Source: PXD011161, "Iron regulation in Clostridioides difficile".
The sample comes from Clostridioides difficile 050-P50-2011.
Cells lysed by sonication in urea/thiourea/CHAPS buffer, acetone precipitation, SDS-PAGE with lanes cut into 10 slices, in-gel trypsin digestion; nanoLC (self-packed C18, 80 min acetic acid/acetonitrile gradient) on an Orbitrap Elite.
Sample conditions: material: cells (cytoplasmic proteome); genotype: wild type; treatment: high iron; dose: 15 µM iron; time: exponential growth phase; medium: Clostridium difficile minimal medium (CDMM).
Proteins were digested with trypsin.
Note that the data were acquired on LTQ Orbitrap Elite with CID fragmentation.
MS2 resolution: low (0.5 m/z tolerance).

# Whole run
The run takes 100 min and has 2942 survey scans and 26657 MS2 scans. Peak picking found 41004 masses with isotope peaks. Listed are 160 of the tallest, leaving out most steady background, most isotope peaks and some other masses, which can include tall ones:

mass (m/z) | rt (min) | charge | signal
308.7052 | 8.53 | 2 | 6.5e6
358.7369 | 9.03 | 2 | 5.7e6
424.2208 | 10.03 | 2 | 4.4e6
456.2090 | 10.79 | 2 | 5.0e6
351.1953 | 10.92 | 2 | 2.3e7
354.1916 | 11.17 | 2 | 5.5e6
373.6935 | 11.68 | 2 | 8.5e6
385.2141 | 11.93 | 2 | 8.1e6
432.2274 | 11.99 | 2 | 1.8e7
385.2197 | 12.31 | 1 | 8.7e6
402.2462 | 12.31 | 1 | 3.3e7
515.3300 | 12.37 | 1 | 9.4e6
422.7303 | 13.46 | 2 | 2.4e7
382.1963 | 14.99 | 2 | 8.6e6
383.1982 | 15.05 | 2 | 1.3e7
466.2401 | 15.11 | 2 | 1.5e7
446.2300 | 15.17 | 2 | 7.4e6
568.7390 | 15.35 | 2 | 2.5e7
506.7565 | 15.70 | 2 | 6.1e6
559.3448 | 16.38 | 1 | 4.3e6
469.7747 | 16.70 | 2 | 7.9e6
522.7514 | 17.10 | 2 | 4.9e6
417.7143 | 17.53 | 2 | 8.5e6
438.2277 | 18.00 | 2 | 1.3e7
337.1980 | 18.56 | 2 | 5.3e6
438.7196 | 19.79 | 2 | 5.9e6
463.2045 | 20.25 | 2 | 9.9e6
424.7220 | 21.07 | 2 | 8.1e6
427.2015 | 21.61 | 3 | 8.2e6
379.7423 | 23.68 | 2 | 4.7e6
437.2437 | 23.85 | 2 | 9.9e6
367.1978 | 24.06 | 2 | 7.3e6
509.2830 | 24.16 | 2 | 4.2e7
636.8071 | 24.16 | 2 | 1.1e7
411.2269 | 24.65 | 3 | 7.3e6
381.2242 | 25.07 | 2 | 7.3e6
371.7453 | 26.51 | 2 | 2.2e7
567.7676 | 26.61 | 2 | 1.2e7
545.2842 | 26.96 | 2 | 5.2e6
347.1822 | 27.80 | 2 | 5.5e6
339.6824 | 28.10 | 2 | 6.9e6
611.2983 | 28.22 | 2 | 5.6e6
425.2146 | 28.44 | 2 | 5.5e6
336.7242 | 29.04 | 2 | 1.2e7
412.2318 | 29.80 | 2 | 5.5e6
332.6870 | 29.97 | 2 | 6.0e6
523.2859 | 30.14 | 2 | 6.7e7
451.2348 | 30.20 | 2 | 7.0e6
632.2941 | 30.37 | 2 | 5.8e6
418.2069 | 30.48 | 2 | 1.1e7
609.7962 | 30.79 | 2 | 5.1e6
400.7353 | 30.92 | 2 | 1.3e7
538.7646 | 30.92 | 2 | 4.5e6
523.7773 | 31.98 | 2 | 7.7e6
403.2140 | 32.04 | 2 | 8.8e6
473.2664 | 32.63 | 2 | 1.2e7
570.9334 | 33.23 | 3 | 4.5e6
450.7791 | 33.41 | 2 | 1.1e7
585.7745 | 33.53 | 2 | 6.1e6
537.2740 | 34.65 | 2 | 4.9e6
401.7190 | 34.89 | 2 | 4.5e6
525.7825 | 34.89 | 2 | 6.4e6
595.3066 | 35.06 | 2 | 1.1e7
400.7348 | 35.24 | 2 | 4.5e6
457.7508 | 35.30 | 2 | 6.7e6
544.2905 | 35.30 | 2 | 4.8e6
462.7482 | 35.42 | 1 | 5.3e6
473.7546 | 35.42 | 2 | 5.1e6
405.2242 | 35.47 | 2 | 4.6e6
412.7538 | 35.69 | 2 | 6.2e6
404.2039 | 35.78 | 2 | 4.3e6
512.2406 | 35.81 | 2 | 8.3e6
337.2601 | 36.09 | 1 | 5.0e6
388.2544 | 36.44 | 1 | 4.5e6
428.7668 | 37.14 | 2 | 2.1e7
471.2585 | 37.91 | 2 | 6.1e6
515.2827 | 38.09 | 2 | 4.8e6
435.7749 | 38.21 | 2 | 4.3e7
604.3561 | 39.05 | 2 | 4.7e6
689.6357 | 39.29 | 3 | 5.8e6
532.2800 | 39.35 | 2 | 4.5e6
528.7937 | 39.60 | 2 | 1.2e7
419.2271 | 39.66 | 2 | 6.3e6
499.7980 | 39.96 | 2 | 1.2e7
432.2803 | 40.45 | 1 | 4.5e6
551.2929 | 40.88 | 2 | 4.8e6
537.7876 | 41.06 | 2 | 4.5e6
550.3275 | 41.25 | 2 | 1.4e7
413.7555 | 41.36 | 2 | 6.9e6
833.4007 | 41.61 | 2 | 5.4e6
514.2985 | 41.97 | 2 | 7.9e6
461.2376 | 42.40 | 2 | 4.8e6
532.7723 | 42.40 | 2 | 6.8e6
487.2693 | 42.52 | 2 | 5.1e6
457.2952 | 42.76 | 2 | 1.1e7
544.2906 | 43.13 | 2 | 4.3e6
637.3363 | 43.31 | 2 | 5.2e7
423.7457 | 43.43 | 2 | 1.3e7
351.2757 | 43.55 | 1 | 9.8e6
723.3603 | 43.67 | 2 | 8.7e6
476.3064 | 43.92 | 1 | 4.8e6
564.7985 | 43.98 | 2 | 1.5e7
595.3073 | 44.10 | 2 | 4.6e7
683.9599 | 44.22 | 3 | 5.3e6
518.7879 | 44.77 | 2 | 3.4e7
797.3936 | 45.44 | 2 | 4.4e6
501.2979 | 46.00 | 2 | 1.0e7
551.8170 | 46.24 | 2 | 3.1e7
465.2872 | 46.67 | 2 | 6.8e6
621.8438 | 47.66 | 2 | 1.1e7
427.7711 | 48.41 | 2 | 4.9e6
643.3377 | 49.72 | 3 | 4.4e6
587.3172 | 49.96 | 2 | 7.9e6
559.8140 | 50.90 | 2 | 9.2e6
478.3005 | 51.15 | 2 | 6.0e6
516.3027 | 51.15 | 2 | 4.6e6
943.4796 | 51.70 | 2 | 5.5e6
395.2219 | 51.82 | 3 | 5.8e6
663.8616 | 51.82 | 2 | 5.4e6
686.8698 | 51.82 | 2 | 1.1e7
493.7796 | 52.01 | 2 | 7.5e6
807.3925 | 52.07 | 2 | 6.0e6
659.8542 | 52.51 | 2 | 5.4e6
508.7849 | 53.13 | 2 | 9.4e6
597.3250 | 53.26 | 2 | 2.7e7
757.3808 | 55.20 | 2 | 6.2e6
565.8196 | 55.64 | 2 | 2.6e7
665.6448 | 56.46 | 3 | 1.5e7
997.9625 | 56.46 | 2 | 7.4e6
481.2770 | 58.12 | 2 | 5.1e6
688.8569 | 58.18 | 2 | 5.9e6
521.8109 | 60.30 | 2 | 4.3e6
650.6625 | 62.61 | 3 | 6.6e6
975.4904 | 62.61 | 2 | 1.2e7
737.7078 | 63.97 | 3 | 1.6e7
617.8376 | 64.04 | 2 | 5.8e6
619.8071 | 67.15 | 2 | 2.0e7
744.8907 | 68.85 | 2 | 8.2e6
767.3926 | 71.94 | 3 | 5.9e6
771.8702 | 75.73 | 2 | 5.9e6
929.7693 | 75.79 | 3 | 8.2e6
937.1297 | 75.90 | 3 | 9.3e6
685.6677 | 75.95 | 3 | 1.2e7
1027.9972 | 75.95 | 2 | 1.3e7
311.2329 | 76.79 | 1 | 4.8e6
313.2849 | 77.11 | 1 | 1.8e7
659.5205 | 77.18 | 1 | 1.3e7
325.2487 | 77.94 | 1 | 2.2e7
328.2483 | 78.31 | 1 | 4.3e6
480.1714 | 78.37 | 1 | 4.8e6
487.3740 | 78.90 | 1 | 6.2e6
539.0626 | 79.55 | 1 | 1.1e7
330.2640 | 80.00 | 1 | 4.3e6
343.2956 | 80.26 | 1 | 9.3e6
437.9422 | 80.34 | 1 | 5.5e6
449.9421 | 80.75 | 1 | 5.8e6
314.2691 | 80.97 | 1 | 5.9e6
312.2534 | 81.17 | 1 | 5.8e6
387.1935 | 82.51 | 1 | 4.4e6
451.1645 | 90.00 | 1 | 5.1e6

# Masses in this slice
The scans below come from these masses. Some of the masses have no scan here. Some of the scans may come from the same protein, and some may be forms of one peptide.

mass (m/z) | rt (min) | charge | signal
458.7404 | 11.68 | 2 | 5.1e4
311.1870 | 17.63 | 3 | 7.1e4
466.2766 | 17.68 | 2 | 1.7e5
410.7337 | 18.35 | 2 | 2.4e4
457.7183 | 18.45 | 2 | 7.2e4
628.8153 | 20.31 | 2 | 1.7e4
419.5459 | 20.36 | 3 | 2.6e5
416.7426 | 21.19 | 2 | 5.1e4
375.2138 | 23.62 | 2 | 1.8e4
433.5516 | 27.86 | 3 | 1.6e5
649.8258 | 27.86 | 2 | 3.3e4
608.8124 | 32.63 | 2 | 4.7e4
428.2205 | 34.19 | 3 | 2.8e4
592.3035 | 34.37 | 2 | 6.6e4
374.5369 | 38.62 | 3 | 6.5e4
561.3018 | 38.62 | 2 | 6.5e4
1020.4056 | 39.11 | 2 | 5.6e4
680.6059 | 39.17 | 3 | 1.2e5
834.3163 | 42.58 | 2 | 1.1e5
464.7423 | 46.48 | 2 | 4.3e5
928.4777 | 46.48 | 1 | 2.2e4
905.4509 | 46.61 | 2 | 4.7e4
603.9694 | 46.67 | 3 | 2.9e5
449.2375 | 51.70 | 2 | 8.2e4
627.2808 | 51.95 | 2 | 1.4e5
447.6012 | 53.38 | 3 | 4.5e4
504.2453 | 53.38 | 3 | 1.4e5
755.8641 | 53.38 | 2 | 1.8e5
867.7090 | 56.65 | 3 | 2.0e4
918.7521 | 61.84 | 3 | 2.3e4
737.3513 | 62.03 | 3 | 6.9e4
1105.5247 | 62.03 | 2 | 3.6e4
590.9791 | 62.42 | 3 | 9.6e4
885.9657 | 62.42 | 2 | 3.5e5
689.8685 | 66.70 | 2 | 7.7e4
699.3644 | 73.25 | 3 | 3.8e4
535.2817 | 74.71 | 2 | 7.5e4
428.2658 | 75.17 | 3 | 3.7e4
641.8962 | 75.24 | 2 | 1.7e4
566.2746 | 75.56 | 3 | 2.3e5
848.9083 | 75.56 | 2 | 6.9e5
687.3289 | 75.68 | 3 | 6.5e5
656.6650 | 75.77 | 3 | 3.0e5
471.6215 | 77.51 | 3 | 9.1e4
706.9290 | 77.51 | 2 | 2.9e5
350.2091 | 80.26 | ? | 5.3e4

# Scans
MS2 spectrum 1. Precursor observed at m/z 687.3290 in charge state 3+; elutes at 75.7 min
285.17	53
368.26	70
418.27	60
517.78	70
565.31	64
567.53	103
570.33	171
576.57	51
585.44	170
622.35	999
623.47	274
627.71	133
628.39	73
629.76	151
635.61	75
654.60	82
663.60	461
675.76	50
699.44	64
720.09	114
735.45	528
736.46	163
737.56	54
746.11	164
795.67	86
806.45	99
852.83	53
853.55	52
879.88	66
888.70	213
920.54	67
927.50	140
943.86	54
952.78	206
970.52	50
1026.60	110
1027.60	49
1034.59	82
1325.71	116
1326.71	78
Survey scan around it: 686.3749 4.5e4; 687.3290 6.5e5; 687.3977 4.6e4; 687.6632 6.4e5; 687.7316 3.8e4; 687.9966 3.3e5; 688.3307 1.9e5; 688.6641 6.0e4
Assigned peaks: 418.27 -> y4; 565.31 -> y5 +M(+15.99); 622.35 -> y6 +G; 735.45 -> y7 +I; 368.26 -> y7^2; 806.45 -> y8 +A; 920.54 -> y9 +N; 1034.59 -> y10 +N; 517.78 -> y10^2; 567.53 -> y11^2 +V; 746.11 -> y14^2 +EDI; 795.67 -> y15^2 +V; 852.83 -> y16^2 +D; 888.70 -> y17^2 +A; 952.78 -> y18^2 +Q; 570.33 -> b6; 699.44 -> b7 +E; 927.50 -> b9 +DI; 1026.60 -> b10 +V; 627.71 -> b12^2 +NN; 1325.71 -> b13 +A; 663.60 -> b13^2; 720.09 -> b14^2 +I; 654.60 -> b13-18^2; 623.47 -> y6 13C; 736.46 -> y7 13C; 1027.60 -> b10 13C; 1326.71 -> b13 13C
ID: GVQADVEDIVNNAIGM(+15.99)DGAR 0.99
Source protein: Flagellar M-ring protein (fliF, Q18CY4)

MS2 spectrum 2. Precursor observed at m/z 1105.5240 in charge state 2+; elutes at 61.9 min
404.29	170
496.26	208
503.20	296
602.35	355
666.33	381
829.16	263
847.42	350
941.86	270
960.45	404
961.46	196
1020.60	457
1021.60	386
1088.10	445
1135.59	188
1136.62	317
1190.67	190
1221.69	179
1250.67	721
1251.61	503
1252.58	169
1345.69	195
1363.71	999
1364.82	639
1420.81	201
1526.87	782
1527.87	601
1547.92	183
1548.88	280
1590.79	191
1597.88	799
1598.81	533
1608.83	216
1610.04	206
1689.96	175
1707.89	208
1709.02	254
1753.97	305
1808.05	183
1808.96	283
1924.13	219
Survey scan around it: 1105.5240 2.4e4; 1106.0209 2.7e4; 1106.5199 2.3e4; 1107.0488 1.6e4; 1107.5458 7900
Assigned peaks: 404.29 -> y4; 503.20 -> y5 +V; 602.35 -> y6 +V; 1020.60 -> y10; 1135.59 -> y11 +D; 1250.67 -> y12 +D; 1363.71 -> y13 +L; 1526.87 -> y14 +Y; 1597.88 -> y15 +A; 1753.97 -> y17 +GV; 941.86 -> y18^2 +Q; 847.42 -> b8; 960.45 -> b9 +L; 1190.67 -> b11 +DD; 1608.83 -> b15; 1707.89 -> b16 +V; 1345.69 -> y13-18; 496.26 -> b5-18; 666.33 -> b7-18; 1590.79 -> b15-18; 1689.96 -> b16-18; 961.46 -> b9 13C; 1251.61 -> y12 13C; 1364.82 -> y13 13C; 1527.87 -> y14 13C; 1598.81 -> y15 13C; 1709.02 -> b16 13C
ID: EAQQGVAYLDDGTM(+15.99)IVVDGGR 0.99
Source protein: Membrane protein (CD630_00290, Q18CB1)

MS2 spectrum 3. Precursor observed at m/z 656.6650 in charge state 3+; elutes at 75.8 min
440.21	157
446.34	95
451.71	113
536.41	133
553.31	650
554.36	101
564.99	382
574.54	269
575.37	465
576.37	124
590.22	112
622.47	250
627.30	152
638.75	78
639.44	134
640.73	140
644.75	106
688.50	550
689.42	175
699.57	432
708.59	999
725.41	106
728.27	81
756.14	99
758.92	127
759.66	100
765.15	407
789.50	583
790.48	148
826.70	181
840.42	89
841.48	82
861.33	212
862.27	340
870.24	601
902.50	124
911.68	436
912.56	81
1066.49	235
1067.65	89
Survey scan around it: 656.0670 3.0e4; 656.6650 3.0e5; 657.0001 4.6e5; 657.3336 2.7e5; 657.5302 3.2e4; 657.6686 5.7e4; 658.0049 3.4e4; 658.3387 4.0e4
Assigned peaks: 446.34 -> y4; 575.37 -> y5 +E; 688.50 -> y6 +L; 789.50 -> y7 +T; 902.50 -> y8 +L; 564.99 -> y10^2 +PE; 622.47 -> y11^2 +D; 708.59 -> y13^2 +GD; 765.15 -> y14^2 +L; 870.24 -> y16^2 +PL; 440.21 -> b4; 553.31 -> b5 +L; 725.41 -> b7 +GD; 840.42 -> b8 +D; 1066.49 -> b10 +PE; 590.22 -> b11^2 +L; 640.73 -> b12^2 +T; 826.70 -> b15^2 +LEE; 862.27 -> b16^2 +A; 911.68 -> b17^2 +V; 554.36 -> b5 13C; 576.37 -> y5 13C; 689.42 -> y6 13C; 790.48 -> y7 13C; 1067.65 -> b10 13C
ID: DNPLLGDDPELTLEEAVK 0.99
Source protein: Flagellar M-ring protein (fliF, Q18CY4)

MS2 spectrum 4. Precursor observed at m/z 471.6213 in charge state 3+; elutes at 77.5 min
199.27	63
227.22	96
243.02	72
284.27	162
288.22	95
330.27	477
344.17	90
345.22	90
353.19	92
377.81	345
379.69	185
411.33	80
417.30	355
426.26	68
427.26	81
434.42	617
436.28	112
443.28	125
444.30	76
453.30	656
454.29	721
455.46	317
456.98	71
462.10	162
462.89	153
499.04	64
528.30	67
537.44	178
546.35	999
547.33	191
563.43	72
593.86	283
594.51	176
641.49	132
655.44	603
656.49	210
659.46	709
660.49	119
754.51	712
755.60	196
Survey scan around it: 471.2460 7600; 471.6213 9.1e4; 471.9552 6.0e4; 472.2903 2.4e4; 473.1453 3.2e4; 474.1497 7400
Assigned peaks: 288.22 -> y2 +LR; 417.30 -> y3 +E; 546.35 -> y4 +E; 659.46 -> y5 +L; 330.27 -> y5^2; 379.69 -> y6^2 +V; 453.30 -> y7^2 +F; 537.44 -> y9^2 +PA; 593.86 -> y10^2 +I; 227.22 -> b2 +LI; 655.44 -> b6; 754.51 -> b7 +V; 377.81 -> b7^2; 434.42 -> b8^2 +L; 499.04 -> b9^2 +E; 563.43 -> b10^2 +E; 199.27 -> a2; 641.49 -> y11-18^2 or y5-18; 547.33 -> y4 13C; 656.49 -> b6 13C; 660.49 -> y5 13C; 755.60 -> b7 13C
ID: LIIPAFVLEELR 0.99
Source protein: Membrane protein (CD630_00290, Q18CB1)

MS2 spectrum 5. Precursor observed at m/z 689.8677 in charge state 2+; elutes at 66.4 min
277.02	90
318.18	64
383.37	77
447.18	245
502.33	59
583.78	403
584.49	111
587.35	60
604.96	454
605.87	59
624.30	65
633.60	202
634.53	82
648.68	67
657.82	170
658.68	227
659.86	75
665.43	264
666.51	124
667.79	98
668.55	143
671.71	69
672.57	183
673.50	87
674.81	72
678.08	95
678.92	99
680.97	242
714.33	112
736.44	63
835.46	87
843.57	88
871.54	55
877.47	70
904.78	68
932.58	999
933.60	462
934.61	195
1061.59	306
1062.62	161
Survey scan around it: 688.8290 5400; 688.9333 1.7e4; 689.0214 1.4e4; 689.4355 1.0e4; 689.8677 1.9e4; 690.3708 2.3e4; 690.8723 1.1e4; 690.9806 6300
Assigned peaks: 502.33 -> y4; 665.43 -> y5 +Y; 835.46 -> y7 +AV; 932.58 -> y8 +P; 1061.59 -> y9 +E; 604.96 -> y10^2 +M(+15.99); 633.60 -> y11^2 +G; 318.18 -> b3 +LGM(+15.99); 447.18 -> b4 +E; 714.33 -> b7 +PAV; 877.47 -> b8 +Y; 624.30 -> y11-18^2; 587.35 -> a6; 680.97 -> p-18^2; 666.51 -> y5 13C; 933.60 -> y8 13C; 1062.62 -> y9 13C
ID: LGM(+15.99)EPAVYELLK 0.99
Source protein: NAD-specific glutamate dehydrogenase (gluD, P27346)

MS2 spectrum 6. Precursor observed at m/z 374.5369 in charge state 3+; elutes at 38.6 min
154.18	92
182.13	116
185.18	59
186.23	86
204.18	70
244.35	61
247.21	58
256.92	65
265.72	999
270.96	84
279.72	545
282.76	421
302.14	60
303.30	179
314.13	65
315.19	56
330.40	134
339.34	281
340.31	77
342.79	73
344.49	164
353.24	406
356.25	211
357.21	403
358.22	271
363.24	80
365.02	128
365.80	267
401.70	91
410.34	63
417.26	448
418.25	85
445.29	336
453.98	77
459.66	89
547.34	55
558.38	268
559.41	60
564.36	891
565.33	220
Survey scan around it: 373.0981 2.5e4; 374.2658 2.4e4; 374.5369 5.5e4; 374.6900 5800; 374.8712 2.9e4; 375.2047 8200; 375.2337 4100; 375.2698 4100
Assigned peaks: 204.18 -> y2 +GK; 303.30 -> y3 +V; 417.26 -> y4 +N; 564.36 -> y5 +F; 282.76 -> y5^2; 339.34 -> y6^2 +L; 453.98 -> y8^2 +ND; 445.29 -> b4; 558.38 -> b5 +L; 279.72 -> b5^2; 353.24 -> b6^2 +F; 410.34 -> b7^2 +N; 186.23 -> y2-18; 547.34 -> y5-17; 270.96 -> b5-18^2; 344.49 -> b6-18^2; 330.40 -> b3 or y6-18^2; 418.25 -> y4 13C; 559.41 -> b5 13C; 565.33 -> y5 13C
ID: SKNDLFNVGK 0.99
Source protein: Membrane protein (CD630_00290, Q18CB1)

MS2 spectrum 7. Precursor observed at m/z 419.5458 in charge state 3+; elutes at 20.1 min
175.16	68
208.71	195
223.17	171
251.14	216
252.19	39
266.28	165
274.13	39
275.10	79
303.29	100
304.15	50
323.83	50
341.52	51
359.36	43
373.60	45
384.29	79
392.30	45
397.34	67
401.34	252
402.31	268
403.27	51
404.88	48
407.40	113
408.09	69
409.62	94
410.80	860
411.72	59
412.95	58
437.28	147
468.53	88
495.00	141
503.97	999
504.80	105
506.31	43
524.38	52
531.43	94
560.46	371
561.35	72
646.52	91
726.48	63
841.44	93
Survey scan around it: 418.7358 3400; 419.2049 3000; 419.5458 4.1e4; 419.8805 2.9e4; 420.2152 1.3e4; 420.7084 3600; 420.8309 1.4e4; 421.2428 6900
Assigned peaks: 175.16 -> y1 +R; 303.29 -> y2 +K; 208.71 -> y3^2 +L; 531.43 -> y4 +D; 266.28 -> y4^2; 646.52 -> y5 +D; 323.83 -> y5^2; 410.80 -> y7^2 +SS; 468.53 -> y8^2 +D; 503.97 -> y9^2 +A; 560.46 -> y10^2 +I; 251.14 -> b2 +HI; 437.28 -> b4 +AD; 524.38 -> b5 +S; 726.48 -> b7 +SD; 841.44 -> b8 +D; 495.00 -> y9-18^2; 506.31 -> b5-18; 223.17 -> a2
ID: HIADSSDDLKR 0.99
Source protein: Membrane protein (CD630_00290, Q18CB1)

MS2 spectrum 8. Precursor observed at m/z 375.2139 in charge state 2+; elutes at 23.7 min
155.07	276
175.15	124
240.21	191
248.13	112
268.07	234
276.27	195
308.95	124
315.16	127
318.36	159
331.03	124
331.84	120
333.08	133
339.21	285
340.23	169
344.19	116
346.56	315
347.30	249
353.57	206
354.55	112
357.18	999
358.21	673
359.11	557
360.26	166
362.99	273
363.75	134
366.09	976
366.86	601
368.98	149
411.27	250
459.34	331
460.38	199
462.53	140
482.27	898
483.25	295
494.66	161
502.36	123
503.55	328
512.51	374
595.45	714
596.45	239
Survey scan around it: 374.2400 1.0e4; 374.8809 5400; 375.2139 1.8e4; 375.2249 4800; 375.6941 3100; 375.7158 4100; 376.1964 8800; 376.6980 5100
Assigned peaks: 248.13 -> y2 +TK; 411.27 -> y3 +Y; 482.27 -> y4 +A; 595.45 -> y5 +I; 155.07 -> b2 +GP; 268.07 -> b3 +I; 339.21 -> b4 +A; 502.36 -> b5 +Y; 240.21 -> a3; 366.09 -> p-18^2; 483.25 -> y4 13C; 596.45 -> y5 13C
ID: GPIAYTK 0.99
Source protein: ATP synthase subunit alpha (atpA, Q180W8)

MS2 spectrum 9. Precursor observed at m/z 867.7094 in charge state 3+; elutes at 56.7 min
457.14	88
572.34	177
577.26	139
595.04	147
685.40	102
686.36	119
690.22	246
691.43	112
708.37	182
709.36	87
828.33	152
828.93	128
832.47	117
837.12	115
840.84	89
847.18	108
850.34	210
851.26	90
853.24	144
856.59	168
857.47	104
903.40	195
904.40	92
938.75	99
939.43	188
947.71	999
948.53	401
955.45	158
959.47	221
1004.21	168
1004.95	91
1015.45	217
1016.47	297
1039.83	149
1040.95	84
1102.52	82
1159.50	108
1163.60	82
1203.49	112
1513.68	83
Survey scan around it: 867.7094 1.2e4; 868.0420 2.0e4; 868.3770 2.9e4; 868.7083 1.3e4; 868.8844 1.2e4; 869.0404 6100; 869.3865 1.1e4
Assigned peaks: 457.14 -> y3 +YM(+15.99)K; 572.34 -> y4 +D; 685.40 -> y5 +L; 832.47 -> y6 +M(+15.99); 903.40 -> y7 +A; 1203.49 -> y10 +DGQ; 947.71 -> y16^2; 1004.21 -> y17^2 +I; 1039.83 -> y18^2 +A; 708.37 -> b7; 1513.68 -> b14; 850.34 -> b16^2 +GQ; 1015.45 -> b19^2 +AM(+15.99)L; 577.26 -> b6-18; 840.84 -> b16-18^2; 709.36 -> b7 13C; 904.40 -> y7 13C
ID: SEGSYAIYNENGLDGQAM(+15.99)LDYM(+15.99)K 0.90
Source protein: NAD-specific glutamate dehydrogenase (gluD, P27346)

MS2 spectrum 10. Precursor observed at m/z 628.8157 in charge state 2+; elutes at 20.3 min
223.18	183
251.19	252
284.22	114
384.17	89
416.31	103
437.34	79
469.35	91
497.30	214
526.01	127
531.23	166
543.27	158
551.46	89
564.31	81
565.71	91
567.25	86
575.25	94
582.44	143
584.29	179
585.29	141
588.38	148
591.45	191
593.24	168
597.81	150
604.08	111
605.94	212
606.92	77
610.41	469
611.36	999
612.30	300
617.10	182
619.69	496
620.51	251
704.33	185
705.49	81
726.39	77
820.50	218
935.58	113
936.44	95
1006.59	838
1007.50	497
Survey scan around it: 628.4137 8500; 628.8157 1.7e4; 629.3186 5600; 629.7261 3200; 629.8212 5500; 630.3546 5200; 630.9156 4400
The same neutral mass as scan 7, at another charge and at about the same time. Recurring here: scan 7's b2, b4 and b7.
Assigned peaks: 416.31 -> y3 +LKR; 820.50 -> y7; 935.58 -> y8 +D; 1006.59 -> y9 +A; 251.19 -> b2 +HI; 437.34 -> b4 +AD; 611.36 -> b6 +SS; 726.39 -> b7 +D; 593.24 -> b6-18; 223.18 -> a2; 619.69 -> p-18^2; 612.30 -> b6 13C; 1007.50 -> y9 13C
ID: HIADSSDDLKR 0.99
Source protein: Membrane protein (CD630_00290, Q18CB1)

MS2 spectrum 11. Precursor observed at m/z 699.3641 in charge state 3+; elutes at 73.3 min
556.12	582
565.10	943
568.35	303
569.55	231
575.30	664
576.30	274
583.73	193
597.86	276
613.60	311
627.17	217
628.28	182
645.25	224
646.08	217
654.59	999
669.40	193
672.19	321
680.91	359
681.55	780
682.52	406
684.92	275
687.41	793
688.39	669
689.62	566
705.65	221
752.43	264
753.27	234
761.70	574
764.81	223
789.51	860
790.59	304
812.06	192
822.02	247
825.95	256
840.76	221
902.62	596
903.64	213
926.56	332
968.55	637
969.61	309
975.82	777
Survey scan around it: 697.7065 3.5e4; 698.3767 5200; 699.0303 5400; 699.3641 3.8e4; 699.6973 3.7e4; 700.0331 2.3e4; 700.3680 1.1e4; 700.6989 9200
Compared with scan 3, this peptide measures about 128.10 Da heavier. The peaks in common include that scan's y5, y7, y8, y10^2 and y14^2. Moved by the same mass, divided by the ion's charge: that scan's b4 to 568.35 (b5 here), b5 to 681.55 (b6 here), b8 to 968.55 (b9 here), b11^2 to 654.59 (b12^2 here), b17^2 to 975.82 (b18^2 here).
Assigned peaks: 575.30 -> y5; 789.51 -> y7 +TL; 902.62 -> y8 +L; 565.10 -> y10^2 +PE; 764.81 -> y14^2; 568.35 -> b5; 681.55 -> b6 +L; 968.55 -> b9 +GDD; 597.86 -> b11^2 +PE; 654.59 -> b12^2 +L; 761.70 -> b14^2 +TL; 825.95 -> b15^2 +E; 975.82 -> b18^2 +EAV; 752.43 -> b14-18^2; 576.30 -> y5 13C; 682.52 -> b6 13C; 790.59 -> y7 13C; 903.64 -> y8 13C; 969.61 -> b9 13C
ID: KDNPLLGDDPELTLEEAVK 0.99
Source protein: Flagellar M-ring protein (fliF, Q18CY4)

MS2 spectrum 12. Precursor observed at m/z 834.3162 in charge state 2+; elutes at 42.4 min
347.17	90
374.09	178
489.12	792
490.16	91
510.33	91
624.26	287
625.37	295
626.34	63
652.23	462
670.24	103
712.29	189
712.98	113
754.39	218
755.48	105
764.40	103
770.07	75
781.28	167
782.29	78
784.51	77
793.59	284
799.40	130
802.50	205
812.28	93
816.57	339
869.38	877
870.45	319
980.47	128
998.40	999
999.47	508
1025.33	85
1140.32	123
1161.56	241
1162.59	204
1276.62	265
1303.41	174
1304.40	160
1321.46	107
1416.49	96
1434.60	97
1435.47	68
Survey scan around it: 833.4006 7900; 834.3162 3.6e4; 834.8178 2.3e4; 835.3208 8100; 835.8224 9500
Assigned peaks: 347.17 -> y3 +ISK; 510.33 -> y4 +Y; 625.37 -> y5 +D; 754.39 -> y6 +E; 869.38 -> y7 +D; 998.40 -> y8 +E; 1161.56 -> y9 +Y; 1276.62 -> y10 +D; 712.29 -> y11^2 +M(+15.99); 770.07 -> y12^2 +D; 670.24 -> b5; 799.40 -> b6 +E; 1321.46 -> b10; 1434.60 -> b11 +I; 980.47 -> y8-18; 374.09 -> b3-18; 489.12 -> b4-18; 652.23 -> b5-18; 781.28 -> b6-18; 1025.33 -> b8-18; 1140.32 -> b9-18; 1303.41 -> b10-18; 1416.49 -> b11-18; 490.16 -> b4-18 13C; 626.34 -> y5 13C; 755.48 -> y6 13C; 870.45 -> y7 13C; 999.47 -> y8 13C; 1162.59 -> y9 13C; 1304.40 -> b10-18 13C; 1435.47 -> b11 13C
ID: EDM(+15.99)DYEDEDYISK 0.99
Source protein: Flagellar M-ring protein (fliF, Q18CY4)

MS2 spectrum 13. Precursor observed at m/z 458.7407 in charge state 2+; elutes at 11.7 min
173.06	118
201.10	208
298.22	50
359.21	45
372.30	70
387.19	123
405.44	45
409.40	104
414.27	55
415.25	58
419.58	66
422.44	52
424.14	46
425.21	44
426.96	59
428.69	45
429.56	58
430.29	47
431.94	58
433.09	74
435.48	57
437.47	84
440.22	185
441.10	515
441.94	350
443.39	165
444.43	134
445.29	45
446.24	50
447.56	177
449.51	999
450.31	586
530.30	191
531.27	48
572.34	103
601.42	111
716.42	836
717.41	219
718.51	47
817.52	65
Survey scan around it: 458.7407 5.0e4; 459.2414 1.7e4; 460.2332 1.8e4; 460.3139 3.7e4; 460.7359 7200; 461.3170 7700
Assigned peaks: 372.30 -> y3 +PQK; 443.39 -> y4 +A; 530.30 -> y5 +S; 601.42 -> y6 +A; 716.42 -> y7 +D; 817.52 -> y8 +T; 409.40 -> y8^2; 201.10 -> b2 +VT; 387.19 -> b4 +DA; 298.22 -> b3-18; 173.06 -> a2; 446.24 -> a5; 449.51 -> p-18^2; 531.27 -> y5 13C; 717.41 -> y7 13C
ID: VTDASAPQK 0.99
Source protein: Small ribosomal subunit protein uS12 (rpsL, Q18CF2)

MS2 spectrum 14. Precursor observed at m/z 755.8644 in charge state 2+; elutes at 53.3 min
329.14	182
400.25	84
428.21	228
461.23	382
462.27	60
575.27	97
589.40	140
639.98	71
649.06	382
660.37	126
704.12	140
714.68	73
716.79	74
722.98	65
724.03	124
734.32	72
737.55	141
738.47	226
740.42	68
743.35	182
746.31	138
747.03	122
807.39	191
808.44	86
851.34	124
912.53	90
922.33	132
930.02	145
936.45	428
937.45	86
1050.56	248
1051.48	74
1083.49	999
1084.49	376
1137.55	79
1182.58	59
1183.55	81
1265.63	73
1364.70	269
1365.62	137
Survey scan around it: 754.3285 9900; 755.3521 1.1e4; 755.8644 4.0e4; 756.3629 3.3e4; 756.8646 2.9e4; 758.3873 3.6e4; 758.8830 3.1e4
Assigned peaks: 461.23 -> y4; 589.40 -> y5 +Q; 660.37 -> y6 +A; 807.39 -> y7 +M(+15.99); 936.45 -> y8 +E; 1083.49 -> y9 +F; 1182.58 -> y10 +V; 649.06 -> y11^2 +N; 329.14 -> b3 +DVN; 428.21 -> b4 +V; 575.27 -> b5 +F; 851.34 -> b7 +EM(+15.99); 922.33 -> b8 +A; 1050.56 -> b9 +Q; 1137.55 -> b10 +S; 1265.63 -> b11 +Q; 1364.70 -> b12 +V; 639.98 -> y11-18^2; 400.25 -> a4; 747.03 -> p-18^2; 462.27 -> y4 13C; 808.44 -> y7 13C; 937.45 -> y8 13C; 1051.48 -> b9 13C; 1084.49 -> y9 13C; 1365.62 -> b12 13C
ID: DVNVFEM(+15.99)AQSQVK 0.99
Source protein: NAD-specific glutamate dehydrogenase (gluD, P27346)

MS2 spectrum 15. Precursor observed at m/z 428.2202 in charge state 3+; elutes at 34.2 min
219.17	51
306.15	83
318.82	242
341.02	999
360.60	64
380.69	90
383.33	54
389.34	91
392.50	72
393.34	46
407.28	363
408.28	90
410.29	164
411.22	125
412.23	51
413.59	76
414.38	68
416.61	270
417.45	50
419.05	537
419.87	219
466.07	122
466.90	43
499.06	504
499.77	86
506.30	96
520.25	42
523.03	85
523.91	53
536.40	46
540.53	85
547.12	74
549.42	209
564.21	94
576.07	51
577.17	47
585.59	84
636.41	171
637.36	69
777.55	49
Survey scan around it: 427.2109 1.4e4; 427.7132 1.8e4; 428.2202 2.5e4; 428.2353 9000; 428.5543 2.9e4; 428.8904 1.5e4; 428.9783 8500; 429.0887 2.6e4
Assigned peaks: 306.15 -> y2 +MR; 407.28 -> y3 +T; 506.30 -> y4 +V; 392.50 -> y6^2 +YN; 585.59 -> y9^2 +KEE; 777.55 -> b6; 389.34 -> b6^2; 383.33 -> y6-18^2; 408.28 -> y3 13C
ID: IKEEYNVTMR 0.90
Source protein: NAD-specific glutamate dehydrogenase (gluD, P27346)

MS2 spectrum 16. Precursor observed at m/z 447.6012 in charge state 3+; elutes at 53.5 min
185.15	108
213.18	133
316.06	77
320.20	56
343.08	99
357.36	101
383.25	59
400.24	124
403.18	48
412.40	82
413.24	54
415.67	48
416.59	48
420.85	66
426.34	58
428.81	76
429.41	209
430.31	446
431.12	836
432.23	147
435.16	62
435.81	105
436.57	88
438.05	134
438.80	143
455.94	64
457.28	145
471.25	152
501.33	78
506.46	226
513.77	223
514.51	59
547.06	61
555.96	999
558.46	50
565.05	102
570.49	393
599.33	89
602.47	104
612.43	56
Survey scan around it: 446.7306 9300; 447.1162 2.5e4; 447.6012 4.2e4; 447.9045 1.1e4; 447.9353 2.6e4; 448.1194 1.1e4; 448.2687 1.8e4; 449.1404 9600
Assigned peaks: 400.24 -> y4; 501.33 -> y5 +T; 565.05 -> y11^2; 213.18 -> b2 +VL; 599.33 -> b6; 420.85 -> b8^2 +LQ; 471.25 -> b9^2 +T; 383.25 -> y4-17; 506.46 -> y10-18^2; 185.15 -> a2
ID: VLVTSVLQTPAGR 0.98
Source protein: Membrane protein (CD630_00290, Q18CB1)

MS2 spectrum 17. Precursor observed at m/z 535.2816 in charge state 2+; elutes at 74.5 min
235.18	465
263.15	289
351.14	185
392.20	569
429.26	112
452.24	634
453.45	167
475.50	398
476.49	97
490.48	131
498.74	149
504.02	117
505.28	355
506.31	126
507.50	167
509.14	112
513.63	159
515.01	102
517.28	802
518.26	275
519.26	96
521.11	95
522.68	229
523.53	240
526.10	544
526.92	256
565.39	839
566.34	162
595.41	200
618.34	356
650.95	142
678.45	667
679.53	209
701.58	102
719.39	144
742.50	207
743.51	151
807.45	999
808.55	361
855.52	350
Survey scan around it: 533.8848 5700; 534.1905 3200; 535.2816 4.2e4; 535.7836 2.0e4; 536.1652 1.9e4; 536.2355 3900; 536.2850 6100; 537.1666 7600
Assigned peaks: 351.14 -> y3 +FGK; 452.24 -> y4 +T; 565.39 -> y5 +L; 678.45 -> y6 +I; 807.45 -> y7 +E; 263.15 -> b2 +DF; 392.20 -> b3 +E; 505.28 -> b4 +I; 618.34 -> b5 +L; 719.39 -> b6 +T; 235.18 -> a2; 526.10 -> p-18^2; 506.31 -> b4 13C; 566.34 -> y5 13C; 679.53 -> y6 13C; 808.55 -> y7 13C
ID: DFEILTFGK 0.99
Source protein: Membrane protein (CD630_00290, Q18CB1)

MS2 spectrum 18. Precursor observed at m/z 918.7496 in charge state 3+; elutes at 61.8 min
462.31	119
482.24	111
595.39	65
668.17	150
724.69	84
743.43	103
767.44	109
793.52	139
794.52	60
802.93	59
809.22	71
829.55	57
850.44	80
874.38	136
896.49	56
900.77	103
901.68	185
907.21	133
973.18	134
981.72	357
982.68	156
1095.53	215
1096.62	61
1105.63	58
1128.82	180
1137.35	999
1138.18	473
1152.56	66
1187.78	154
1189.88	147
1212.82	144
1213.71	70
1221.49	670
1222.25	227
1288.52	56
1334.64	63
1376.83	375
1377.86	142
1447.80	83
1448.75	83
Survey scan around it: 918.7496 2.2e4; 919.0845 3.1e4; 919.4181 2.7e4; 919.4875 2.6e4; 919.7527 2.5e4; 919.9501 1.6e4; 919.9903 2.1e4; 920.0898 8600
Assigned peaks: 668.17 -> y5; 767.44 -> y6 +V; 1334.64 -> y10; 1447.80 -> y11 +I; 724.69 -> y11^2; 981.72 -> y16^2; 1137.35 -> y19^2 +PDV; 1221.49 -> y21^2 +PA; 482.24 -> b5; 793.52 -> b8 +PDV; 896.49 -> y7-18; 1105.63 -> b11-17; 794.52 -> b8 13C; 1448.75 -> y11 13C
ID: VDVPAPDVNTNGQIM(+15.99)SWM(+15.99)VDEYNK 0.90
Source protein: NAD-specific glutamate dehydrogenase (gluD, P27346)

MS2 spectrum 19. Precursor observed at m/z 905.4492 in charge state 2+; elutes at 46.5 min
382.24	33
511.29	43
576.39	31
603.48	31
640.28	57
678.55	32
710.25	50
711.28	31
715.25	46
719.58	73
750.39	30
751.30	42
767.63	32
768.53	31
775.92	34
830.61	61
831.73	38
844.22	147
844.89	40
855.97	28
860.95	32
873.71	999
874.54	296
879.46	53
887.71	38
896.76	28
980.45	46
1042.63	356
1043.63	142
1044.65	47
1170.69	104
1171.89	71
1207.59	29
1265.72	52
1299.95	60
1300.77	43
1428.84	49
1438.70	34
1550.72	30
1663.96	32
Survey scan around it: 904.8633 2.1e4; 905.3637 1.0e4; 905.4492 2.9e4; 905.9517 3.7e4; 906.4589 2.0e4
Assigned peaks: 603.48 -> y5; 830.61 -> y7 +QV; 1042.63 -> y9 +PD; 1170.69 -> y10 +K; 1428.84 -> y12 +EE; 382.24 -> b3 +M(+15.99)YA; 511.29 -> b4 +E; 640.28 -> b5 +E; 980.45 -> b8 +KPD; 1207.59 -> b10 +QV; 1550.72 -> b13 +TEI; 775.92 -> b13^2; 1663.96 -> b14 +I; 750.39 -> b6-18; 751.30 -> b6-17; 831.73 -> y7 13C; 1043.63 -> y9 13C
ID: M(+15.99)YAEEKPDQVTEIIK 0.99
Source protein: Flagellar M-ring protein (fliF, Q18CY4)

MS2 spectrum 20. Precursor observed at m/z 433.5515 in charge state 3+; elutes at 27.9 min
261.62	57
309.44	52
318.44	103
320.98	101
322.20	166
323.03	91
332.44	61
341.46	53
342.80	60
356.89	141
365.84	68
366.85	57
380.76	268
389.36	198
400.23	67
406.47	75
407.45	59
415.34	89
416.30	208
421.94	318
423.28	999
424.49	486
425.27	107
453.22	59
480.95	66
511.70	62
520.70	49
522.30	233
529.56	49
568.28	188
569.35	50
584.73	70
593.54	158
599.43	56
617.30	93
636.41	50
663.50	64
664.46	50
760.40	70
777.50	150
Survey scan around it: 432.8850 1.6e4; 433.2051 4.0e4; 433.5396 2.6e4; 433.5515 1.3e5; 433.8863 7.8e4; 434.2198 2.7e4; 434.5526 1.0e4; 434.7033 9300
Relative to scan 15, the neutral mass is about 15.99 Da heavier. Recurring here: scan 15's b6 and b6^2. Moved by the same mass, divided by the ion's charge: that scan's y2 to 322.20, y3 to 423.28, y4 to 522.30, y6^2 to 400.23, y9^2 to 593.54.
Assigned peaks: 322.20 -> y2 +M(+15.99)R; 423.28 -> y3 +T; 522.30 -> y4 +V; 636.41 -> y5 +N; 400.23 -> y6^2 +Y; 593.54 -> y9^2 +KEE; 663.50 -> b5; 332.44 -> b5^2; 777.50 -> b6 +N; 389.36 -> b6^2; 760.40 -> b6-17
ID: IKEEYNVTM(+15.99)R 0.99
Source protein: NAD-specific glutamate dehydrogenase (gluD, P27346)

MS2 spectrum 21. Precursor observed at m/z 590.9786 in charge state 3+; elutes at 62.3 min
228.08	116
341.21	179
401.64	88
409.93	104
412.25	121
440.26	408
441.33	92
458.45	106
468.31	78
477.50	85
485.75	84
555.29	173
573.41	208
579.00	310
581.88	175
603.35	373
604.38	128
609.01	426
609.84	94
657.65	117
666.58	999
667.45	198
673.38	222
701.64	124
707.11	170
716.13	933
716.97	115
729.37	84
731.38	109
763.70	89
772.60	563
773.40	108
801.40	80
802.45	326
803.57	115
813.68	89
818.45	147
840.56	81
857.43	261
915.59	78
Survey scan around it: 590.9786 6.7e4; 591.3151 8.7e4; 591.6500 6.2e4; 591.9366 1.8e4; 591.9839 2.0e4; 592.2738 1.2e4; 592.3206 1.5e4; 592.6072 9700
Assigned peaks: 603.35 -> y5; 731.38 -> y6 +Q; 818.45 -> y7 +S; 409.93 -> y7^2; 609.01 -> y11^2; 666.58 -> y12^2 +D; 716.13 -> y13^2 +V; 772.60 -> y14^2 +I; 857.43 -> y16^2 +GI; 228.08 -> b3 +GGI; 341.21 -> b4 +I; 440.26 -> b5 +V; 555.29 -> b6 +D; 840.56 -> b9 +PST; 477.50 -> b10^2 +L; 801.40 -> y7-17; 468.31 -> b10-18^2; 441.33 -> b5 13C; 604.38 -> y5 13C
ID: GGIIVDPSTLSQGELER 0.99
Source protein: NAD-specific glutamate dehydrogenase (gluD, P27346)

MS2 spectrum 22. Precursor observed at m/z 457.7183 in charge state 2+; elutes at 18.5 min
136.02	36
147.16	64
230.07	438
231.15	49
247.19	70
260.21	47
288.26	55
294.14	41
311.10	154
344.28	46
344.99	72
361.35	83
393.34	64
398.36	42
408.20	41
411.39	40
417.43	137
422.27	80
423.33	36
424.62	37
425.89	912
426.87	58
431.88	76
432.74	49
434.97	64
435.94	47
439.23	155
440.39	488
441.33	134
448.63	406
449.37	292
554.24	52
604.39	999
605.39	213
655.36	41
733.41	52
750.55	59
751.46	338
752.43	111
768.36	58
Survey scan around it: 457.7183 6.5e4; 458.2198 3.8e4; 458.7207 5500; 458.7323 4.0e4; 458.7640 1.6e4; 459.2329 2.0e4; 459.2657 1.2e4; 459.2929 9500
Assigned peaks: 147.16 -> y1 +K; 260.21 -> y2 +I; 361.35 -> y3 +T; 604.39 -> y5 +NE; 751.46 -> y6 +M(+15.99); 311.10 -> b2 +YM(+15.99); 554.24 -> b4 +NE; 655.36 -> b5 +T; 768.36 -> b6 +I; 344.28 -> y3-17; 733.41 -> y6-18; 408.20 -> b3-17; 448.63 -> p-18^2; 605.39 -> y5 13C; 752.43 -> y6 13C
ID: YM(+15.99)NETIK 0.99
Source protein: Membrane protein (CD630_00290, Q18CB1)

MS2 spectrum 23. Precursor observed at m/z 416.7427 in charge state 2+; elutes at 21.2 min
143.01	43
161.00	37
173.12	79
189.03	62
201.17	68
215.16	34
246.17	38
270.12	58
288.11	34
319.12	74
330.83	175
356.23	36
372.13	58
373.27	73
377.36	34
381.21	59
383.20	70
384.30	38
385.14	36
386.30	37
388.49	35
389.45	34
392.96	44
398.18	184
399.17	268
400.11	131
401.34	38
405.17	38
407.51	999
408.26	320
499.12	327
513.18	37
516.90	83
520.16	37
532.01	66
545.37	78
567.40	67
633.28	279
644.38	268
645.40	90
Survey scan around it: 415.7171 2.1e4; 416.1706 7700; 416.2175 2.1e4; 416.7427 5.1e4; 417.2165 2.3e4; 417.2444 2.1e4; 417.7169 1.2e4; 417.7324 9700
Assigned peaks: 545.37 -> y5; 644.38 -> y6 +V; 189.03 -> b2 +ST; 288.11 -> b3 +V; 201.17 -> y2-17; 398.18 -> y4-18; 270.12 -> b3-18; 161.00 -> a2; 399.17 -> b4-18 or y4-17; 407.51 -> p-18^2; 645.40 -> y6 13C
ID: STVEVVAK 0.45
Source protein: HPr family phosphocarrier protein (ptsH, A0A031WE44), if the peptide is right

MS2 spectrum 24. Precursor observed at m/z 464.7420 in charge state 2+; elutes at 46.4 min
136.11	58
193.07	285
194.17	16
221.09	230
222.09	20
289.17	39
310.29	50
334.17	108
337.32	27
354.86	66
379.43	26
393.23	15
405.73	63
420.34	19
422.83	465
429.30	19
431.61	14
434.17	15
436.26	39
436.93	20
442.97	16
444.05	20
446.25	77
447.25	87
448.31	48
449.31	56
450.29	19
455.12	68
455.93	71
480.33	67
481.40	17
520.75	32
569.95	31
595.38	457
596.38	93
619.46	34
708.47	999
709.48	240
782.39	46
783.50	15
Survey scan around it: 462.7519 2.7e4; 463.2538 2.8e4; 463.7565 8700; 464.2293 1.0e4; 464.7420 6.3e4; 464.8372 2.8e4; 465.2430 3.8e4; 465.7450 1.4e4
Assigned peaks: 310.29 -> y2 +YK; 480.33 -> y4 +GI; 595.38 -> y5 +D; 708.47 -> y6 +I; 354.86 -> y6^2; 436.26 -> y7^2 +Y; 221.09 -> b2 +GY; 334.17 -> b3 +I; 449.31 -> b4 +D; 619.46 -> b6 +GI; 782.39 -> b7 +Y; 193.07 -> a2; 455.93 -> p-18^2; 136.11 -> imm(Y); 450.29 -> b4 13C; 481.40 -> y4 13C; 596.38 -> y5 13C; 709.48 -> y6 13C; 783.50 -> b7 13C
ID: GYIDGIYK 0.99
Source protein: NAD-specific glutamate dehydrogenase (gluD, P27346)

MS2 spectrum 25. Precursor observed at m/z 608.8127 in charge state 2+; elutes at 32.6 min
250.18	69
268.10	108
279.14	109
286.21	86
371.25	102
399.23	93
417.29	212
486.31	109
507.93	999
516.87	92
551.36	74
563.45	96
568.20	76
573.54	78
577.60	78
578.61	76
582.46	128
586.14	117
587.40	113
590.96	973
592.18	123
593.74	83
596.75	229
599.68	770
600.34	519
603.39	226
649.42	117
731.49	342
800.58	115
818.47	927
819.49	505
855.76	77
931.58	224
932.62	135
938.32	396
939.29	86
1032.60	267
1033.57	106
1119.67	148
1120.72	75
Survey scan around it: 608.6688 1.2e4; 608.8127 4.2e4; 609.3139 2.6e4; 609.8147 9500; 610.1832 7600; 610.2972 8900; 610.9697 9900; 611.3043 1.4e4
Compared with scan 21, this peptide measures about 554.30 Da lighter. Shared peaks include that scan's y5, y6 and y7. Moved by the same mass: that scan's b9 to 286.21 (b3 here).
Assigned peaks: 417.29 -> y3 +LER; 603.39 -> y5 +GE; 731.49 -> y6 +Q; 818.47 -> y7 +S; 931.58 -> y8 +L; 1032.60 -> y9 +T; 516.87 -> y9^2; 1119.67 -> y10 +S; 286.21 -> b3 +PST; 399.23 -> b4 +L; 486.31 -> b5 +S; 800.58 -> b8 +QGE; 507.93 -> y9-18^2; 551.36 -> y10-18^2; 268.10 -> b3-18; 371.25 -> a4; 599.68 -> p-18^2; 819.49 -> y7 13C; 932.62 -> y8 13C; 1033.57 -> y9 13C; 1120.72 -> y10 13C
ID: PSTLSQGELER 0.99
Source protein: NAD-specific glutamate dehydrogenase (gluD, P27346)

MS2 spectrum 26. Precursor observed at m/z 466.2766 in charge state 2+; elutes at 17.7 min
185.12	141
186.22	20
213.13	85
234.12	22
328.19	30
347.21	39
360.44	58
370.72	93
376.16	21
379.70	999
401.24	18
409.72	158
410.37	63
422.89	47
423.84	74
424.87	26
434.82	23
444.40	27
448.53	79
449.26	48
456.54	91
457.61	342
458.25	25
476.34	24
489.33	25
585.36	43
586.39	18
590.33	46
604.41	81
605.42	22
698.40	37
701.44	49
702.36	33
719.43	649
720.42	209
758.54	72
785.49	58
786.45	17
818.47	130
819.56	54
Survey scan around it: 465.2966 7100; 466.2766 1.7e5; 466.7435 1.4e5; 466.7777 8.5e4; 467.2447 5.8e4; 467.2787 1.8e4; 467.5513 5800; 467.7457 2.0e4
Assigned peaks: 234.12 -> y2 +SK; 347.21 -> y3 +L; 476.34 -> y4 +E; 604.41 -> y5 +K; 719.43 -> y6 +D; 818.47 -> y7 +V; 409.72 -> y7^2; 213.13 -> b2 +IV; 328.19 -> b3 +D; 585.36 -> b5 +KE; 698.40 -> b6 +L; 785.49 -> b7 +S; 458.25 -> y4-18; 701.44 -> y6-18; 185.12 -> a2; 457.61 -> p-18^2; 605.42 -> y5 13C; 720.42 -> y6 13C; 786.45 -> b7 13C; 819.56 -> y7 13C
ID: IVDKELSK 0.99
Source protein: Membrane protein (CD630_00290, Q18CB1)

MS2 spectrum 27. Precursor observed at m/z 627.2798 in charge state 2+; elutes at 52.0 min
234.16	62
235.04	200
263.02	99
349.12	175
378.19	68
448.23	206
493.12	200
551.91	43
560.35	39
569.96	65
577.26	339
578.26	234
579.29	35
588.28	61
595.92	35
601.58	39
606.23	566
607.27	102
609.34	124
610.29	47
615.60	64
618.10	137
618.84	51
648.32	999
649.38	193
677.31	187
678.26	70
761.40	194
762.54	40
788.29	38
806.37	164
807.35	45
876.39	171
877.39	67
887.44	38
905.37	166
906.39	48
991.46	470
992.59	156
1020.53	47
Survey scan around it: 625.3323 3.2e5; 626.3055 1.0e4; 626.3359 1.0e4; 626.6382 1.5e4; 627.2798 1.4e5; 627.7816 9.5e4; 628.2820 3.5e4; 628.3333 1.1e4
Assigned peaks: 234.16 -> y2 +SK; 349.12 -> y3 +D; 448.23 -> y4 +V; 577.26 -> y5 +E; 648.32 -> y6 +A; 761.40 -> y7 +I; 876.39 -> y8 +D; 991.46 -> y9 +D; 569.96 -> y10^2 +F; 263.02 -> b2 +DF; 378.19 -> b3 +D; 493.12 -> b4 +D; 606.23 -> b5 +I; 677.31 -> b6 +A; 806.37 -> b7 +E; 905.37 -> b8 +V; 1020.53 -> b9 +D; 560.35 -> y5-17; 588.28 -> b5-18; 788.29 -> b7-18; 887.44 -> b8-18; 235.04 -> a2; 618.10 -> p-18^2; 607.27 -> b5 13C; 649.38 -> y6 13C; 678.26 -> b6 13C; 762.54 -> y7 13C; 807.35 -> b7 13C; 906.39 -> b8 13C; 992.59 -> y9 13C
ID: DFDDIAEVDSK 0.99
Source protein: Membrane protein (CD630_00290, Q18CB1)

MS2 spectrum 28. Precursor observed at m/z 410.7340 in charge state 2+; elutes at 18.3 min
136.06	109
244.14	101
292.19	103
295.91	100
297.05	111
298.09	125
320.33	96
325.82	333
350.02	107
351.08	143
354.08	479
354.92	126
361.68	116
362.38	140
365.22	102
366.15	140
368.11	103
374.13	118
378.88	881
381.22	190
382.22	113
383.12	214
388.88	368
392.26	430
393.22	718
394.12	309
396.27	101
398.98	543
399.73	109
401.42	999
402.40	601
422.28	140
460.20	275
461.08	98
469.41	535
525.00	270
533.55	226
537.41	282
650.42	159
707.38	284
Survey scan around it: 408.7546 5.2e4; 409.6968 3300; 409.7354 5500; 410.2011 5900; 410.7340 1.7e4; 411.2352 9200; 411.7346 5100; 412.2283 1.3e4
Assigned peaks: 422.28 -> y3 +M(+15.99)KK; 537.41 -> y4 +D; 650.42 -> y5 +I; 325.82 -> y5^2; 707.38 -> y6 +G; 354.08 -> y6^2; 381.22 -> b4-18; 401.42 -> p-18^2
ID: LGIDM(+15.99)KK 0.98
Source protein: NAD-specific glutamate dehydrogenase (gluD, P27346)

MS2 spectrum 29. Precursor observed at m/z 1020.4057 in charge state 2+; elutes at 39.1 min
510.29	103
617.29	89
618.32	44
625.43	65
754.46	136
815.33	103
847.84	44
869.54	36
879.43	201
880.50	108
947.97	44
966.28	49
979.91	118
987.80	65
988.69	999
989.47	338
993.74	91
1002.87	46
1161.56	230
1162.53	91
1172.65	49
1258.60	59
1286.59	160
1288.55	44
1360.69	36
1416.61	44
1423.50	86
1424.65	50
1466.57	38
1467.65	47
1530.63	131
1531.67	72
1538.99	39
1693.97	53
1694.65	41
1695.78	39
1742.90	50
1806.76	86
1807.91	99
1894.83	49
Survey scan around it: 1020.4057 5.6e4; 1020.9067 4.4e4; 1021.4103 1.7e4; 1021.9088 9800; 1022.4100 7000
Against scan 12, the neutral mass is about 372.18 Da heavier. The peaks in common include scan 12's y4, y5, y6, y7 and y9. Shifted by that mass: scan 12's b11 to 1806.76 (b14 here).
Assigned peaks: 510.29 -> y4; 625.43 -> y5 +D; 754.46 -> y6 +E; 869.54 -> y7 +D; 1161.56 -> y9 +YE; 1423.50 -> y11 +M(+15.99)D; 617.29 -> b5; 879.43 -> b7 +M(+15.99)D; 1286.59 -> b10 +YED; 1530.63 -> b12 +ED; 1806.76 -> b14 +YI; 618.32 -> b5 13C; 880.50 -> b7 13C; 1162.53 -> y9 13C; 1424.65 -> y11 13C; 1531.67 -> b12 13C; 1807.91 -> b14 13C
ID: SEREDM(+15.99)DYEDEDYISK 0.99
Source protein: Flagellar M-ring protein (fliF, Q18CY4)

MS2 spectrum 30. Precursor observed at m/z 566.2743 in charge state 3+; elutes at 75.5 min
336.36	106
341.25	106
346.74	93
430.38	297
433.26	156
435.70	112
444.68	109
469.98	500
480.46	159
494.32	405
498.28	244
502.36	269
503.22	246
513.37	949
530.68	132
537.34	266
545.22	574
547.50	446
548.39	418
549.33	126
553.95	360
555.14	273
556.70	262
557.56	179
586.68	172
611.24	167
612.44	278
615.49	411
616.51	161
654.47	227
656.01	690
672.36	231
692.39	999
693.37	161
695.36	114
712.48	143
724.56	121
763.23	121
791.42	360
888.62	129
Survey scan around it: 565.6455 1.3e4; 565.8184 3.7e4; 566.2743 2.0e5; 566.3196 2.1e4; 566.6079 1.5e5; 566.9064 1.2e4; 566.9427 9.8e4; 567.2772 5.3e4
Assigned peaks: 430.38 -> y4; 545.22 -> y5 +D; 692.39 -> y6 +F; 346.74 -> y6^2; 791.42 -> y7 +V; 469.98 -> y8^2 +M(+15.99); 513.37 -> y9^2 +S; 612.44 -> y11^2 +VV; 656.01 -> y12^2 +S; 712.48 -> y13^2 +L; 763.23 -> y14^2 +T; 672.36 -> b7; 654.47 -> b7-18; 494.32 -> b10-18^2; 693.37 -> y6 13C
ID: GDTLSVVSM(+15.99)VFDPEGK 0.99
Source protein: Flagellar M-ring protein (fliF, Q18CY4)

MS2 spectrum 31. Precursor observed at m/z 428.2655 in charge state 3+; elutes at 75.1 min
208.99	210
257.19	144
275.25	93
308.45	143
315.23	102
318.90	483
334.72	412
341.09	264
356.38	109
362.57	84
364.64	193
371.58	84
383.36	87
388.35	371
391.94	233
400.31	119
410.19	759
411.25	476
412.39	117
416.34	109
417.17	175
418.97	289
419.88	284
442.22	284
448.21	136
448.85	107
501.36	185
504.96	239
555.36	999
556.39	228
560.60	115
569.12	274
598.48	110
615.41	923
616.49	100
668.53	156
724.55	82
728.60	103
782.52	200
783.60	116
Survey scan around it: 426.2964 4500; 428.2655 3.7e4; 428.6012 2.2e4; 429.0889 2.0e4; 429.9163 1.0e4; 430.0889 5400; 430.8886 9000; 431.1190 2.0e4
Assigned peaks: 275.25 -> y2 +QK; 388.35 -> y3 +I; 501.36 -> y4 +I; 615.41 -> y5 +N; 308.45 -> y5^2; 728.60 -> y6 +L; 442.22 -> b4; 555.36 -> b5 +I; 668.53 -> b6 +L; 334.72 -> b6^2; 782.52 -> b7 +N; 391.94 -> b7^2; 448.21 -> b8^2 +I; 504.96 -> b9^2 +I; 569.12 -> b10^2 +Q; 257.19 -> y2-18; 556.39 -> b5 13C; 616.49 -> y5 13C; 783.60 -> b7 13C
ID: RGLDILNIIQK 0.99
Source protein: Membrane protein (CD630_00290, Q18CB1)

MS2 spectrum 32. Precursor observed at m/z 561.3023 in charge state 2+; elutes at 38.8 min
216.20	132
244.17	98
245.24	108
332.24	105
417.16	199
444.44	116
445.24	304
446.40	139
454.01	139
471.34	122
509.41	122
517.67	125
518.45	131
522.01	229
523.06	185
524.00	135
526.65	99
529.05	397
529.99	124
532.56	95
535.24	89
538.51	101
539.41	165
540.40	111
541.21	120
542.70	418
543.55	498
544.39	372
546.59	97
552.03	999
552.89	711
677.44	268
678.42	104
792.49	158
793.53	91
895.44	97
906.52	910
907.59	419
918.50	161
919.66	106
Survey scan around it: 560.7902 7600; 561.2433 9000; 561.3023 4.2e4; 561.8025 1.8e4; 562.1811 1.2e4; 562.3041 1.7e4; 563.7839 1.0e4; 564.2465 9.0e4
Assigned peaks: 677.44 -> y6; 792.49 -> y7 +D; 906.52 -> y8 +N; 454.01 -> y8^2; 216.20 -> b2 +SK; 445.24 -> b4 +ND; 918.50 -> b8; 541.21 -> b5-17; 417.16 -> y4 or a4; 552.03 -> p-18^2; 678.42 -> y6 13C; 793.53 -> y7 13C; 907.59 -> y8 13C; 919.66 -> b8 13C
ID: SKNDLFNVGK 0.99
Source protein: Membrane protein (CD630_00290, Q18CB1)

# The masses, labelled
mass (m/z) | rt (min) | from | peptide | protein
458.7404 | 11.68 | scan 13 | VTDASAPQK | rpsL
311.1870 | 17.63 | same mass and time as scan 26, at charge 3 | IVDKELSK | Membrane protein (Q18CB1)
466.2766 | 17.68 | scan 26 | IVDKELSK | Membrane protein (Q18CB1)
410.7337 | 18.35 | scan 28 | LGIDM(+15.99)KK | gluD
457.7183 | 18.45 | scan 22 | YM(+15.99)NETIK | Membrane protein (Q18CB1)
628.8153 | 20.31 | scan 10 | HIADSSDDLKR | Membrane protein (Q18CB1)
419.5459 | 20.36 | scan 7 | HIADSSDDLKR | Membrane protein (Q18CB1)
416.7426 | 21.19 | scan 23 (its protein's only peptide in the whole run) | STVEVVAK (only a guess) | ptsH, if the peptide is right (rests on one peptide)
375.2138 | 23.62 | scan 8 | GPIAYTK | atpA
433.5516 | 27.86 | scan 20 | IKEEYNVTM(+15.99)R | gluD
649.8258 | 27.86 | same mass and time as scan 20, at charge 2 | IKEEYNVTM(+15.99)R | gluD
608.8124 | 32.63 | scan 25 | PSTLSQGELER | gluD
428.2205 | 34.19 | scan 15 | IKEEYNVTMR | gluD
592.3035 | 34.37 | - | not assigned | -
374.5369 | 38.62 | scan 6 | SKNDLFNVGK | Membrane protein (Q18CB1)
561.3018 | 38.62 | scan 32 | SKNDLFNVGK | Membrane protein (Q18CB1)
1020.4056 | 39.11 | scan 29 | SEREDM(+15.99)DYEDEDYISK | fliF
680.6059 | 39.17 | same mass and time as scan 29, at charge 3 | SEREDM(+15.99)DYEDEDYISK | fliF
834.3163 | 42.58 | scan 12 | EDM(+15.99)DYEDEDYISK | fliF
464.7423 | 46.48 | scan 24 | GYIDGIYK | gluD
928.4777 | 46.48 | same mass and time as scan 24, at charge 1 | GYIDGIYK | gluD
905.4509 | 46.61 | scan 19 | M(+15.99)YAEEKPDQVTEIIK | fliF
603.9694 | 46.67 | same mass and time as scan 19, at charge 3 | M(+15.99)YAEEKPDQVTEIIK | fliF
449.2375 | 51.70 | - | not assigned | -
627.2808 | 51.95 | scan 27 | DFDDIAEVDSK | Membrane protein (Q18CB1)
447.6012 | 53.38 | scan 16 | VLVTSVLQTPAGR | Membrane protein (Q18CB1)
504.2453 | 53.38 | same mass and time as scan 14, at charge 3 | DVNVFEM(+15.99)AQSQVK | gluD
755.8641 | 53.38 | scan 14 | DVNVFEM(+15.99)AQSQVK | gluD
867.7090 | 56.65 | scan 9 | SEGSYAIYNENGLDGQAM(+15.99)LDYM(+15.99)K | gluD
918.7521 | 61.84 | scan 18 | VDVPAPDVNTNGQIM(+15.99)SWM(+15.99)VDEYNK | gluD
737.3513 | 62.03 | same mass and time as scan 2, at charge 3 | EAQQGVAYLDDGTM(+15.99)IVVDGGR | Membrane protein (Q18CB1)
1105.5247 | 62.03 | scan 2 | EAQQGVAYLDDGTM(+15.99)IVVDGGR | Membrane protein (Q18CB1)
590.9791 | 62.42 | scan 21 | GGIIVDPSTLSQGELER | gluD
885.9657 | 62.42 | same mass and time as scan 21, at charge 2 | GGIIVDPSTLSQGELER | gluD
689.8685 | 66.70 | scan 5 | LGM(+15.99)EPAVYELLK | gluD
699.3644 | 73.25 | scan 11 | KDNPLLGDDPELTLEEAVK | fliF
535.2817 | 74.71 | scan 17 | DFEILTFGK | Membrane protein (Q18CB1)
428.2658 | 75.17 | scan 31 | RGLDILNIIQK | Membrane protein (Q18CB1)
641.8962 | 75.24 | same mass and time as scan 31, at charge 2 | RGLDILNIIQK | Membrane protein (Q18CB1)
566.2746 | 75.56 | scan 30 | GDTLSVVSM(+15.99)VFDPEGK | fliF
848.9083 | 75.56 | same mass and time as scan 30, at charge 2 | GDTLSVVSM(+15.99)VFDPEGK | fliF
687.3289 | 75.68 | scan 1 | GVQADVEDIVNNAIGM(+15.99)DGAR | fliF
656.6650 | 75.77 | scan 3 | DNPLLGDDPELTLEEAVK | fliF
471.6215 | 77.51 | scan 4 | LIIPAFVLEELR | Membrane protein (Q18CB1)
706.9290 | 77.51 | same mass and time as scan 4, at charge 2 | LIIPAFVLEELR | Membrane protein (Q18CB1)
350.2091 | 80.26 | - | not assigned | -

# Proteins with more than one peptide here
- Scans 1, 3, 11, 12, 19, 29 and 30: 7 peptides of Flagellar M-ring protein (fliF, Q18CY4). These scans cover residues 377-412, 456-471 and 478-511 of its 516 residues.
- Scans 2, 4, 6, 7, 10, 16, 17, 22, 26, 27, 31 and 32: 10 peptides of Membrane protein (CD630_00290, Q18CB1). These scans cover residues 28-36, 72-79, 135-144, 196-218, 223-233, 245-255, 315-335 and 337-356 of its 364 residues.
- Scans 5, 9, 14, 15, 18, 20, 21, 24, 25 and 28: 9 peptides of NAD-specific glutamate dehydrogenase (gluD, P27346). These scans cover residues 5-17, 23-34, 108-124, 128-135, 141-164, 206-212, 247-269 and 391-400 of its 421 residues.